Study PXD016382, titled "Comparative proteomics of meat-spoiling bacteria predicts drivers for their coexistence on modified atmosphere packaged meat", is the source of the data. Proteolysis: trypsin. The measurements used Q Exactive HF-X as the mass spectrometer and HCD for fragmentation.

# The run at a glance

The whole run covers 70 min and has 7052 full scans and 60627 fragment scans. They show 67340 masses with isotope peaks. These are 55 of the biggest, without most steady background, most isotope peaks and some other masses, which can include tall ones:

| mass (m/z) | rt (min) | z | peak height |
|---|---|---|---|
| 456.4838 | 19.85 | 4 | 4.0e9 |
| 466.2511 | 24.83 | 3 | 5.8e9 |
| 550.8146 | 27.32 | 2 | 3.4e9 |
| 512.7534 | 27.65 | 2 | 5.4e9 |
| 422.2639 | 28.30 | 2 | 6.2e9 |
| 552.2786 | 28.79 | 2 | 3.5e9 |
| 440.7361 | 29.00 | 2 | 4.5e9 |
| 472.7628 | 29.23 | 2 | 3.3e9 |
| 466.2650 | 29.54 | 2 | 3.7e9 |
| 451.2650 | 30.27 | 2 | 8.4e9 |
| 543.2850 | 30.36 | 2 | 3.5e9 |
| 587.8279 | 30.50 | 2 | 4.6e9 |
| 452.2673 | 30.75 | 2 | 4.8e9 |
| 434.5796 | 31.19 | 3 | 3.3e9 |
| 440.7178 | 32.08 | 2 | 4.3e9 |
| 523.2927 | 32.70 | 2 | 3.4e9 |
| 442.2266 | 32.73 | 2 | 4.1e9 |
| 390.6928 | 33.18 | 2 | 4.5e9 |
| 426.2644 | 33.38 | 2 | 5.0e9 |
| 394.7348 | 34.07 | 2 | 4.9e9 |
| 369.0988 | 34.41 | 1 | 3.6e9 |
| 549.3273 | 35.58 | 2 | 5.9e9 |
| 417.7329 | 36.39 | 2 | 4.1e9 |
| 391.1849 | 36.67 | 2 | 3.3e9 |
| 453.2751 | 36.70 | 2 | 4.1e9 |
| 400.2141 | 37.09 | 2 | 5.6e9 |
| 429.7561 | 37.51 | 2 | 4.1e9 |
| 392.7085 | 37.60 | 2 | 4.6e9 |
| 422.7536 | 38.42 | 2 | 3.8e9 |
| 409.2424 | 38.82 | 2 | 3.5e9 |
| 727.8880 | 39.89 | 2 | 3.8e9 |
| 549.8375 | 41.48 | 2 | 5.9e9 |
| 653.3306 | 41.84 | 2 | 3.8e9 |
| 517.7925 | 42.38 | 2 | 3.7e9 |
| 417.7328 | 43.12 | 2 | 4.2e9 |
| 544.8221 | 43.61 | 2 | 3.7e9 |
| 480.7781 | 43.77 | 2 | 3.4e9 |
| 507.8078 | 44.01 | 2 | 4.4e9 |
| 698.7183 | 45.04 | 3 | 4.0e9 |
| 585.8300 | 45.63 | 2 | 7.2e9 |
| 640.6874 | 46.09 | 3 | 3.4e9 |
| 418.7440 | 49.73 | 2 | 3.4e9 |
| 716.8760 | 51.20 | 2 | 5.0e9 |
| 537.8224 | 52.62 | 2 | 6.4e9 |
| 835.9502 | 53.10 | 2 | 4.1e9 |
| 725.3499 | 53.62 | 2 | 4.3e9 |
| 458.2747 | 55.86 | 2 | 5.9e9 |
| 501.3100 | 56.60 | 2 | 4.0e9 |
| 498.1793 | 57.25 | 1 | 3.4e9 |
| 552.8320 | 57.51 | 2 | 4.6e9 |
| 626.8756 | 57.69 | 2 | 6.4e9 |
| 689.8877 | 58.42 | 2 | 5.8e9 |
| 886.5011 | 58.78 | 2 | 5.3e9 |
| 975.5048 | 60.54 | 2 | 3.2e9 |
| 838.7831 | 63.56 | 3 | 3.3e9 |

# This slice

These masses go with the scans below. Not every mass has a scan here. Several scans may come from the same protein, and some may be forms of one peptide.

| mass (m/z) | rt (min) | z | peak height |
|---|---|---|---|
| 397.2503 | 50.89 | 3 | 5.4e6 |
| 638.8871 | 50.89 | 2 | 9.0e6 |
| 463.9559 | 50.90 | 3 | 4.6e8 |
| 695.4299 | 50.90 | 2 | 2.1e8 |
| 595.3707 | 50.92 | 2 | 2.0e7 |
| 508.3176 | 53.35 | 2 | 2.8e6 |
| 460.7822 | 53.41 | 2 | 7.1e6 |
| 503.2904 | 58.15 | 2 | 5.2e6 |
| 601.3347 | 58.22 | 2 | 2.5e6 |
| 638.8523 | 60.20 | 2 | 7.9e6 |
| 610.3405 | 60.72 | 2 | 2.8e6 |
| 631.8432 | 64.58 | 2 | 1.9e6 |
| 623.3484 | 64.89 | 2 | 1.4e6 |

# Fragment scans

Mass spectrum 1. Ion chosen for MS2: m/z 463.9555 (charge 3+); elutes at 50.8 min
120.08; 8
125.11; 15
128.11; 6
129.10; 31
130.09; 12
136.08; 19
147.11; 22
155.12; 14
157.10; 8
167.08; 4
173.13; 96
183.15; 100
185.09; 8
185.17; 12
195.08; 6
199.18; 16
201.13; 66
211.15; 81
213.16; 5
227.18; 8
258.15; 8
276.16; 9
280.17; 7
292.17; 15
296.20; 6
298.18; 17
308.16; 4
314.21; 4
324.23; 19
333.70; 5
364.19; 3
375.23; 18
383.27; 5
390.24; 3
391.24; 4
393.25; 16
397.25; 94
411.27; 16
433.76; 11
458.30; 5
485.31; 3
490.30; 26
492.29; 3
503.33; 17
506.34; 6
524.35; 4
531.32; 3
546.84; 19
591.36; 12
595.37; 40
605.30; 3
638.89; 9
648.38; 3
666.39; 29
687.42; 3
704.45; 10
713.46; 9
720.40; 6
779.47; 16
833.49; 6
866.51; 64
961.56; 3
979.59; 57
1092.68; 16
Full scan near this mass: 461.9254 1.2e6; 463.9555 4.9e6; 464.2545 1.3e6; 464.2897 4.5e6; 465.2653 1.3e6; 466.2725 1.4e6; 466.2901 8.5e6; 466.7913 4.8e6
Putative peptide: LSPLLSIYKVEK
Match probability: 99%
Ion assignments:
* 129.10 = y1-H2O+
* 130.09 = y1-NH3+
* 136.08 = immonium Y
* 147.11 = y1+
* 157.10 = int. SP-CO
* 167.08 = int. SP-H2O
* 173.13 = a2+
* 183.15 = int. PL-CO
* 185.09 = int. SP
* 199.18 = int. LL-CO
* 201.13 = b2+
* 211.15 = int. PL
* 227.18 = int. LL
* 258.15 = y2-H2O+
* 276.16 = y2+
* 280.17 = b3-H2O+
* 292.17 = int. YK
* 296.20 = int. LLS-H2O
* 298.18 = b3+
* 314.21 = int. LLS
* 324.23 = int. PLL
* 333.70 = y5++
* 364.19 = int. SIY
* 375.23 = y3+
* 383.27 = a4+
* 390.24 = y6++
* 391.24 = int. YKV
* 393.25 = b4-H2O+
* 397.25 = y10+++
* 411.27 = b4+
* 433.76 = y7++
* 485.31 = y4-H2O+
* 490.30 = y8++
* 492.29 = int. SIYK
* 503.33 = y4+
* 506.34 = b5-H2O+
* 524.35 = b5+
* 546.84 = y9++
* 595.37 = y10++
* 638.89 = y11++
* 648.38 = y5-H2O+
* 666.39 = y5+
* 687.42 = int. PLLSIY
* 779.47 = y6+
* 866.51 = y7+
* 979.59 = y8+
* 1092.68 = y9+

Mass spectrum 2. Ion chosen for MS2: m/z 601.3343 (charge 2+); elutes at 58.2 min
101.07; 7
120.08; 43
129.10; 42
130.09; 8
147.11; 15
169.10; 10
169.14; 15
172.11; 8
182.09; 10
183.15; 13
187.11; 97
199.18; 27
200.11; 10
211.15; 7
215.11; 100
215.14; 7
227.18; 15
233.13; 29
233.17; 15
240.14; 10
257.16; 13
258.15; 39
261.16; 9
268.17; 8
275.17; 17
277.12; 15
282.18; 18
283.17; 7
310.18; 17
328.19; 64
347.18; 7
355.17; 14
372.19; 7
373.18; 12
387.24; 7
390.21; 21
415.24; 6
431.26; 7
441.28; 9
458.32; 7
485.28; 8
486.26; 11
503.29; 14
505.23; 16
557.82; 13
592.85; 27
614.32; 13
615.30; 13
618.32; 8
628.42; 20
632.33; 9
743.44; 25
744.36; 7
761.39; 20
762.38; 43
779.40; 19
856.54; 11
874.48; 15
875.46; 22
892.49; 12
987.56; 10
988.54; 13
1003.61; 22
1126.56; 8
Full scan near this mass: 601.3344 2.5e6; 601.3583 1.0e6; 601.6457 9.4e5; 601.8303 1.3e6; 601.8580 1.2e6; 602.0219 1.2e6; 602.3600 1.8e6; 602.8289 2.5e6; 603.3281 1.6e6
Putative peptide: no reliable match

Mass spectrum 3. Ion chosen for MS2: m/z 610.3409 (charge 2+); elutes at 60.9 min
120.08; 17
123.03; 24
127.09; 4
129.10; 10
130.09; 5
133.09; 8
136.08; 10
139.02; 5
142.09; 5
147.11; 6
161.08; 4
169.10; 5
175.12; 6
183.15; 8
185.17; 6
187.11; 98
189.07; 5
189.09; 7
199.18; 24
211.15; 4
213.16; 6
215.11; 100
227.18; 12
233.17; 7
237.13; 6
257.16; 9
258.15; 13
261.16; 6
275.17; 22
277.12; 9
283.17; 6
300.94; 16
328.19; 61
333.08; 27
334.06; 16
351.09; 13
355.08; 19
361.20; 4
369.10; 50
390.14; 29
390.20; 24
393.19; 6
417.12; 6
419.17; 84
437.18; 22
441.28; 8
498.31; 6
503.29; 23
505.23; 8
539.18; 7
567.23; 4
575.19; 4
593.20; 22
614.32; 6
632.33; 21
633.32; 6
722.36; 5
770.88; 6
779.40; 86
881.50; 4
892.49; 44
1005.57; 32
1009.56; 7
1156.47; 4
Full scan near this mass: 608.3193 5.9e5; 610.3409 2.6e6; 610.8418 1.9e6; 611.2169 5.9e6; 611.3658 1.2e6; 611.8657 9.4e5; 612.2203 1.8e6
Putative peptide: DVLLFELDQK
Match probability: 99%
Ion assignments:
* 120.08 = immonium F
* 129.10 = y1-H2O+
* 130.09 = y1-NH3+
* 147.11 = y1+
* 185.17 = int. VL-CO
* 187.11 = a2+
* 199.18 = int. LL-CO
* 213.16 = int. VL
* 215.11 = b2+
* 227.18 = int. LL
* 233.17 = int. LF-CO
* 257.16 = y2-H2O+
* 258.15 = y2-NH3+
* 261.16 = int. LF
* 275.17 = y2+
* 277.12 = int. FE
* 328.19 = b3+
* 390.20 = y3+
* 441.28 = b4+
* 503.29 = y4+
* 505.23 = int. FELD
* 614.32 = y5-H2O+
* 632.33 = y5+
* 779.40 = y6+
* 892.49 = y7+
* 1005.57 = y8+

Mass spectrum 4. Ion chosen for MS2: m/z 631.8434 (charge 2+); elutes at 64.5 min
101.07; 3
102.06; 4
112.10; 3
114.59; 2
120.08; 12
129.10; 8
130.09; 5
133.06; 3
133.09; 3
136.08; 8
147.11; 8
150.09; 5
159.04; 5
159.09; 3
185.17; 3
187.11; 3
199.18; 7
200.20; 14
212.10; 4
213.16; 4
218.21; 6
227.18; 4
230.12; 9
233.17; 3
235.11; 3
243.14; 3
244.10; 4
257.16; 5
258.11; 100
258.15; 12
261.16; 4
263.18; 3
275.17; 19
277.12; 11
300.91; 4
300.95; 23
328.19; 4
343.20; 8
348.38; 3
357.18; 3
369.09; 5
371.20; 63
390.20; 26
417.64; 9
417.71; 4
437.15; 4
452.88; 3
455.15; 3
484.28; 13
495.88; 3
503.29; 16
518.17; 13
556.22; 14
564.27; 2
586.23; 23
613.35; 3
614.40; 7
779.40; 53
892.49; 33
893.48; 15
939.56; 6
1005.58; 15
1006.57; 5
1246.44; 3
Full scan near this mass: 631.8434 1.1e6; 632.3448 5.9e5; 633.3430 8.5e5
Compared with scan 3, this peptide measures about 43.00 Da heavier. Shared peaks include scan 3's y1+, y2+, y3+, y4+, y6+, y7+ and y8+. Shifted by that mass: scan 3's b2+ to 258.11, b3+ to 371.20, b4+ to 484.28.
Putative peptide: (+43.01)-DVLLFELDQK
Match probability: 90%
Ion assignments:
* 101.07 = immonium Q
* 102.06 = immonium E
* 120.08 = immonium F
* 129.10 = y1-H2O+
* 130.09 = y1-NH3+
* 147.11 = y1+
* 159.04 = b1+
* 185.17 = int. VL-CO
* 199.18 = int. LL-CO
* 213.16 = int. VL
* 227.18 = int. LL
* 230.12 = a2+
* 233.17 = int. LF-CO
* 243.14 = int. EL
* 244.10 = int. DQ
* 257.16 = y2-H2O+
* 258.11 = b2+
* 258.15 = y2-NH3+
* 261.16 = int. LF
* 275.17 = y2+
* 277.12 = int. FE
* 343.20 = a3+
* 357.18 = int. LDQ
* 371.20 = b3+
* 390.20 = y3+
* 484.28 = b4+
* 503.29 = y4+
* 613.35 = b5-H2O+
* 779.40 = y6+
* 892.49 = y7+
* 1005.58 = y8+

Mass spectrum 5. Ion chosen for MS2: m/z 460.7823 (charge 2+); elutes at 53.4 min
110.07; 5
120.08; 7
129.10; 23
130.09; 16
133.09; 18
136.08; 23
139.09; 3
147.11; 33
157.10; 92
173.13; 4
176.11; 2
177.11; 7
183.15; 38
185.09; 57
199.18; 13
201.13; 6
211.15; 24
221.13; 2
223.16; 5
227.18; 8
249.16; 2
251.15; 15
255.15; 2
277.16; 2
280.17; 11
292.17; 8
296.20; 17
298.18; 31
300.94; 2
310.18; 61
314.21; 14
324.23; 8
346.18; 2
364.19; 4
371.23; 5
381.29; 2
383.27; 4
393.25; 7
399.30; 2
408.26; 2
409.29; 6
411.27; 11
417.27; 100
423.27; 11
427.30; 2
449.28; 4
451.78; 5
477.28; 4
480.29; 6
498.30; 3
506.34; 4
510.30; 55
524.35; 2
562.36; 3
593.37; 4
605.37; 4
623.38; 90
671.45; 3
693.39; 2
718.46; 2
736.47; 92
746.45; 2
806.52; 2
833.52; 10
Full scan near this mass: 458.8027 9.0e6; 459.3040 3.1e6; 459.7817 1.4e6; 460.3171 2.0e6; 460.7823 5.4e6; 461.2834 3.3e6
Compared with scan 1, this peptide measures about 469.29 Da lighter. Shared peaks include scan 1's y1+. Moved by the same mass: scan 1's y6+ to 310.18 (y2+ here), y8+ to 510.30 (y4+ here), y9+ to 623.38 (y5+ here).
Putative peptide: SPLLSIYK
Match probability: 99%
Ion assignments:
* 129.10 = y1-H2O+
* 130.09 = y1-NH3+
* 136.08 = immonium Y
* 147.11 = y1+
* 157.10 = a2+
* 173.13 = int. LS-CO
* 183.15 = int. PL-CO
* 185.09 = b2+
* 199.18 = int. LL-CO
* 201.13 = int. LS
* 211.15 = int. PL
* 227.18 = int. LL
* 249.16 = int. IY-CO
* 277.16 = int. IY
* 280.17 = b3-H2O+
* 292.17 = y2-H2O+
* 296.20 = int. LLS-H2O
* 298.18 = b3+
* 310.18 = y2+
* 314.21 = int. LLS
* 324.23 = int. PLL
* 364.19 = int. SIY
* 383.27 = a4+
* 393.25 = b4-H2O+
* 408.26 = y7-H2O++
* 411.27 = b4+
* 417.27 = y7++
* 423.27 = y3+
* 427.30 = int. LLSI
* 451.78 = p-H2O++
* 477.28 = int. LSIY
* 480.29 = b5-H2O+
* 498.30 = b5+
* 510.30 = y4+
* 524.35 = int. PLLSI
* 593.37 = b6-H2O+
* 605.37 = y5-H2O+
* 623.38 = y5+
* 718.46 = y6-H2O+
* 736.47 = y6+
* 833.52 = y7+

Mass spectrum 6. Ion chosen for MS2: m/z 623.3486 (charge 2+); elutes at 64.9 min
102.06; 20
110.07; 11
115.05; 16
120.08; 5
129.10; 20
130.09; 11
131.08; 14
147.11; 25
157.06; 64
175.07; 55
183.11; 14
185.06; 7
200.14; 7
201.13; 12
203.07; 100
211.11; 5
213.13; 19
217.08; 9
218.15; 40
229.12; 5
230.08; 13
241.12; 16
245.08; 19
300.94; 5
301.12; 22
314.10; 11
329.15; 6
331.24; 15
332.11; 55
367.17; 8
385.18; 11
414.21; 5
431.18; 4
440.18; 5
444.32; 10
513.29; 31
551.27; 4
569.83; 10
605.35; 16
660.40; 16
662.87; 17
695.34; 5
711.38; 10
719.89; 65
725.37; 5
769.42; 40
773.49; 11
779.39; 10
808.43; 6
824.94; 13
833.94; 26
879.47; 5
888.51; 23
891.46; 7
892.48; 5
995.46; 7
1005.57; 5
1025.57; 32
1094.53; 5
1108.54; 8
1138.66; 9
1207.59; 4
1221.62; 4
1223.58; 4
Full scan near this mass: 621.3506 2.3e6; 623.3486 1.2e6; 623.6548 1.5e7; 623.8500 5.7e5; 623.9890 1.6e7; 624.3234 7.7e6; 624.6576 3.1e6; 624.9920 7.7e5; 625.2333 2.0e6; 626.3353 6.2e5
Putative peptide: (+26.02)-DVLLFELDQK
Match probability: 35%
Ion assignments:
* 102.06 = immonium E
* 120.08 = immonium F
* 129.10 = y1-H2O+
* 130.09 = y1-NH3+
* 147.11 = y1+
* 213.13 = a2+
* 241.12 = b2+
* 892.48 = y7+
* 1005.57 = y8+

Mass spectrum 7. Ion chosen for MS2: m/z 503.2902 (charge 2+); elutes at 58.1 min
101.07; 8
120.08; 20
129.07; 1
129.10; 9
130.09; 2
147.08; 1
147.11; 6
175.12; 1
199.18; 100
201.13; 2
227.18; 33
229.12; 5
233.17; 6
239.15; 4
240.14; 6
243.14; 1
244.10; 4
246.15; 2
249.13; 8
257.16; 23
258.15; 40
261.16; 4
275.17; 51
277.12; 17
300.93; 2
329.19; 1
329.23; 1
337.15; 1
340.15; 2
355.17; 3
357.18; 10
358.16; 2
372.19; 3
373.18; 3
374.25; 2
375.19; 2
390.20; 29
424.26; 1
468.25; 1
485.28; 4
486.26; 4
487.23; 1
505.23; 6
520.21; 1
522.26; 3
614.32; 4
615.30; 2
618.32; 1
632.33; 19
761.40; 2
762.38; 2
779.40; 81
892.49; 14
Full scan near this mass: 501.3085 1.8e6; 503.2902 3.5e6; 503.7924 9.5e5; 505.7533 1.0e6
Compared with scan 3, the neutral mass is about 214.10 Da lighter. Recurring here: that scan's y1+, y2+, y3+, y5+, y6+ and y7+. Shifted by that mass: scan 3's b4+ to 227.18 (b2+ here).
Putative peptide: LLFELDQK
Match probability: 99%
Ion assignments:
* 101.07 = immonium Q
* 120.08 = immonium F
* 129.10 = y1-H2O+
* 130.09 = y1-NH3+
* 147.11 = y1+
* 199.18 = a2+
* 201.13 = int. LD-CO
* 227.18 = b2+
* 229.12 = int. LD
* 233.17 = int. LF-CO
* 243.14 = int. EL
* 244.10 = int. DQ
* 249.13 = int. FE-CO
* 257.16 = y2-H2O+
* 258.15 = y2-NH3+
* 261.16 = int. LF
* 275.17 = y2+
* 277.12 = int. FE
* 340.15 = int. ELD-H2O
* 357.18 = int. LDQ
* 358.16 = int. ELD
* 372.19 = y3-H2O+
* 373.18 = y3-NH3+
* 374.25 = b3+
* 390.20 = y3+
* 485.28 = b4-H2O+
* 486.26 = y4-NH3+
* 505.23 = int. FELD
* 614.32 = y5-H2O+
* 632.33 = y5+
* 761.40 = y6-H2O+
* 762.38 = y6-NH3+
* 779.40 = y6+
* 892.49 = y7+

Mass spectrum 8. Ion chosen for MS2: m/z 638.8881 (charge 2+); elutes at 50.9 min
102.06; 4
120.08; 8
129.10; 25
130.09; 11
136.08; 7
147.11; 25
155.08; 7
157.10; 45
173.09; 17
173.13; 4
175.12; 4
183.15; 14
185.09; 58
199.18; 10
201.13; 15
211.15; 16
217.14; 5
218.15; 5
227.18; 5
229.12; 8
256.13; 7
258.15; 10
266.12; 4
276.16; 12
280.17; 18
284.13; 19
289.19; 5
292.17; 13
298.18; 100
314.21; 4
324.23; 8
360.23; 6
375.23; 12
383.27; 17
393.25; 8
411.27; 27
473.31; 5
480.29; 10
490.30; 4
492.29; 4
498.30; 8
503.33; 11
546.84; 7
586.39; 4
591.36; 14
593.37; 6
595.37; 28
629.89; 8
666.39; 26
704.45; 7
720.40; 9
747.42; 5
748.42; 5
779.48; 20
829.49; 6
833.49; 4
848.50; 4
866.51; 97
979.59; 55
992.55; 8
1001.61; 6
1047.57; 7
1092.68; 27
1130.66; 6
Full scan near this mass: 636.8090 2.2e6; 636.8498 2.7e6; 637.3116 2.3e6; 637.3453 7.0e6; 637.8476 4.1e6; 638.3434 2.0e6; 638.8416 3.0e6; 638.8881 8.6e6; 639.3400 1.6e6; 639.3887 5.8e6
Relative to scan 1, the neutral mass is about 113.08 Da lighter. The two peak together, so the shorter may have broken off the longer in the ion source. Recurring here: scan 1's y5+, y6+, y7+, y8+, y8++, y9+, y9++ and y10++. Shifted by that mass: that scan's b3+ to 185.09 (b2+ here), b4+ to 298.18 (b3+ here), b5+ to 411.27 (b4+ here).
Putative peptide: SPLLSIYKVEK
Match probability: 99%
Ion assignments:
* 102.06 = immonium E
* 129.10 = y1-H2O+
* 130.09 = y1-NH3+
* 136.08 = immonium Y
* 147.11 = y1+
* 157.10 = a2+
* 173.13 = int. LS-CO
* 183.15 = int. PL-CO
* 185.09 = b2+
* 199.18 = int. LL-CO
* 201.13 = int. LS
* 211.15 = int. PL
* 227.18 = int. LL
* 229.12 = int. VE
* 258.15 = y2-H2O+
* 276.16 = y2+
* 280.17 = b3-H2O+
* 292.17 = int. YK
* 298.18 = b3+
* 314.21 = int. LLS
* 324.23 = int. PLL
* 375.23 = y3+
* 383.27 = a4+
* 393.25 = b4-H2O+
* 411.27 = b4+
* 480.29 = b5-H2O+
* 490.30 = y8++
* 498.30 = b5+
* 503.33 = y4+
* 546.84 = y9++
* 593.37 = b6-H2O+
* 595.37 = y10++
* 666.39 = y5+
* 779.48 = y6+
* 848.50 = y7-H2O+
* 866.51 = y7+
* 979.59 = y8+
* 1001.61 = b9+
* 1092.68 = y9+
* 1130.66 = b10+

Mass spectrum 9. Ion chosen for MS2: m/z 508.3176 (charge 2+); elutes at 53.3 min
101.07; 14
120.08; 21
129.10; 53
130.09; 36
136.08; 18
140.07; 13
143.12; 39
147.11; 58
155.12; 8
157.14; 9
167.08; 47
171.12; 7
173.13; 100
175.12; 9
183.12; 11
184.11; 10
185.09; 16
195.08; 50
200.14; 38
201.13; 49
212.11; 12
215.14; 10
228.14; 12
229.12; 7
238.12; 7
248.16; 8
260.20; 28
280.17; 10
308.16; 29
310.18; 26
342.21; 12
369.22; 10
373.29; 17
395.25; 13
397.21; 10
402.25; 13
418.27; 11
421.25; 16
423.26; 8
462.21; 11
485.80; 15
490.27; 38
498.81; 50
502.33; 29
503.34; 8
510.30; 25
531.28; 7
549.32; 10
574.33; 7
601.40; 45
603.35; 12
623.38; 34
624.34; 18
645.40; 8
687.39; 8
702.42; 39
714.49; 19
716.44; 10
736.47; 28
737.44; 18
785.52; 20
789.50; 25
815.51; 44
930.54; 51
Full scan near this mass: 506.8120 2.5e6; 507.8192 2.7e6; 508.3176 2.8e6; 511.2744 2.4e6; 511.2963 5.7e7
Putative peptide: unidentified

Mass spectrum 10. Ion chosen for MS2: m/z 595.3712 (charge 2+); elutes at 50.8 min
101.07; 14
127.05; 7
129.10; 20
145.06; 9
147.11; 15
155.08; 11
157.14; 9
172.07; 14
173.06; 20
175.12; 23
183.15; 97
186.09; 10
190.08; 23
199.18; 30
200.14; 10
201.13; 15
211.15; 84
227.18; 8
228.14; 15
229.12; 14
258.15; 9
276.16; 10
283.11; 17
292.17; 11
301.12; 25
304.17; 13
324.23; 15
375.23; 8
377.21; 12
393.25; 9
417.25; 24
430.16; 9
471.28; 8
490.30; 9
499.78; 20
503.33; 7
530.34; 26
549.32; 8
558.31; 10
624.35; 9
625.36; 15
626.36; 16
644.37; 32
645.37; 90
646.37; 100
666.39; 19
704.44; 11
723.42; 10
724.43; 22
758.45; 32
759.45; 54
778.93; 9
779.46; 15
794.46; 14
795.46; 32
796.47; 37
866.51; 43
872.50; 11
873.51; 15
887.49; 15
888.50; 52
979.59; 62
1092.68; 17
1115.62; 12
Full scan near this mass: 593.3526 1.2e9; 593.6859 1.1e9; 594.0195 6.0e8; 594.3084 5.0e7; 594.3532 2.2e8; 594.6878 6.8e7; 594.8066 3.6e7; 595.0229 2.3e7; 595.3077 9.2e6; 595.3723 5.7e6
Against scan 8, this peptide measures about 87.03 Da lighter. The two peak together, so the shorter may have broken off the longer in the ion source. Recurring here: scan 8's y2+, y3+, y4+, y5+, y7+, y8+, y8++ and y9+. Moved by the same mass: scan 8's b3+ to 211.15 (b2+ here), b4+ to 324.23 (b3+ here).
Putative peptide: PLLSIYKVEK
Match probability: 99%
Ion assignments:
* 129.10 = y1-H2O+
* 147.11 = y1+
* 183.15 = a2+
* 211.15 = b2+
* 258.15 = y2-H2O+
* 276.16 = y2+
* 324.23 = b3+
* 375.23 = y3+
* 393.25 = b4-H2O+
* 490.30 = y8++
* 503.33 = y4+
* 666.39 = y5+
* 866.51 = y7+
* 979.59 = y8+
* 1092.68 = y9+

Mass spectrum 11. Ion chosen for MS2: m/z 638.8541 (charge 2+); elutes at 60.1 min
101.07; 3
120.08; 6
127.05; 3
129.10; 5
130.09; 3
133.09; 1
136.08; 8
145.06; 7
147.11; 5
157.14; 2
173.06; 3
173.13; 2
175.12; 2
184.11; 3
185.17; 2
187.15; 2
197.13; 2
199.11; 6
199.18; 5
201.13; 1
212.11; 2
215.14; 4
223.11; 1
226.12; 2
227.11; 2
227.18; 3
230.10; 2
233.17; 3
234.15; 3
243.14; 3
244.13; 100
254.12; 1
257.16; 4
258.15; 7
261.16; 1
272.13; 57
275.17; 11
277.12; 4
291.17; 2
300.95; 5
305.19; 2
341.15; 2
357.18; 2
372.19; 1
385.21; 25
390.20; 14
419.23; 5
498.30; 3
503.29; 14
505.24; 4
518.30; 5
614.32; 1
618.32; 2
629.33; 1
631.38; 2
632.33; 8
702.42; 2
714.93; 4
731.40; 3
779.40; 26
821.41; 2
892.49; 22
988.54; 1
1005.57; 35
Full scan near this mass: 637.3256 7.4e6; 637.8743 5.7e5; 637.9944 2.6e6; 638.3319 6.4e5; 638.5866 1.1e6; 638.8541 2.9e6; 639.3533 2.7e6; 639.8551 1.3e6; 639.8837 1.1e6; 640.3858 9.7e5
Relative to scan 3, this peptide measures about 57.03 Da heavier. The peaks in common include scan 3's y1+, y2+, y3+, y4+, y5+, y6+, y7+ and y8+. Shifted by that mass: that scan's b2+ to 272.13, b3+ to 385.21, b4+ to 498.30.
Putative peptide: (+57.02)-DVLLFELDQK
Match probability: 80%
Runners-up: D(+57.02)VLLFELDQK, probability 5%
Localization is not certain.
Ion assignments (best match):
* 101.07 = immonium Q
* 120.08 = immonium F
* 129.10 = y1-H2O+
* 130.09 = y1-NH3+
* 145.06 = a1+
* 147.11 = y1+
* 173.06 = b1+
* 199.18 = int. LL-CO
* 215.14 = int. EL-CO
* 227.18 = int. LL
* 233.17 = int. LF-CO
* 243.14 = int. EL
* 244.13 = a2+
* 254.12 = b2-H2O+
* 257.16 = y2-H2O+
* 258.15 = y2-NH3+
* 261.16 = int. LF
* 272.13 = b2+
* 275.17 = y2+
* 277.12 = int. FE
* 357.18 = int. LDQ
* 372.19 = y3-H2O+
* 385.21 = b3+
* 390.20 = y3+
* 498.30 = b4+
* 503.29 = y4+
* 505.24 = int. FELD
* 614.32 = y5-H2O+
* 632.33 = y5+
* 779.40 = y6+
* 892.49 = y7+
* 1005.57 = y8+

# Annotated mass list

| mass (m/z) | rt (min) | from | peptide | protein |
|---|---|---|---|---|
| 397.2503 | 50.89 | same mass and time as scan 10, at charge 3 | PLLSIYKVEK | adhE |
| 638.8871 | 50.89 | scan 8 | SPLLSIYKVEK | adhE |
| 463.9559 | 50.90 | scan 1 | LSPLLSIYKVEK | adhE |
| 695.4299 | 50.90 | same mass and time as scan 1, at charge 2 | LSPLLSIYKVEK | adhE |
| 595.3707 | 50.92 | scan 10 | PLLSIYKVEK | adhE |
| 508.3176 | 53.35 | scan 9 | not assigned | - |
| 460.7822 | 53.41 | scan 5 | SPLLSIYK | adhE |
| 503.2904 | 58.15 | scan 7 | LLFELDQK | adhE |
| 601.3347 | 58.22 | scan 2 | not assigned | - |
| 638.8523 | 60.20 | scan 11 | (+57.02)-DVLLFELDQK (site uncertain) | adhE |
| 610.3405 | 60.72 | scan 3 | DVLLFELDQK | adhE |
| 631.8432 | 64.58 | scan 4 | (+43.01)-DVLLFELDQK | adhE |
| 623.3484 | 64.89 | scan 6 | (+26.02)-DVLLFELDQK (only a guess) | adhE, if the peptide is right |

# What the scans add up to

- Scans 1, 3, 4, 5, 7, 8, 10 and 11: 6 peptides of Aldehyde-alcohol dehydrogenase (adhE, A0ABS7V234). These scans cover residues 342-351 and 362-373 of its 900 residues. Scan 6 may belong here too.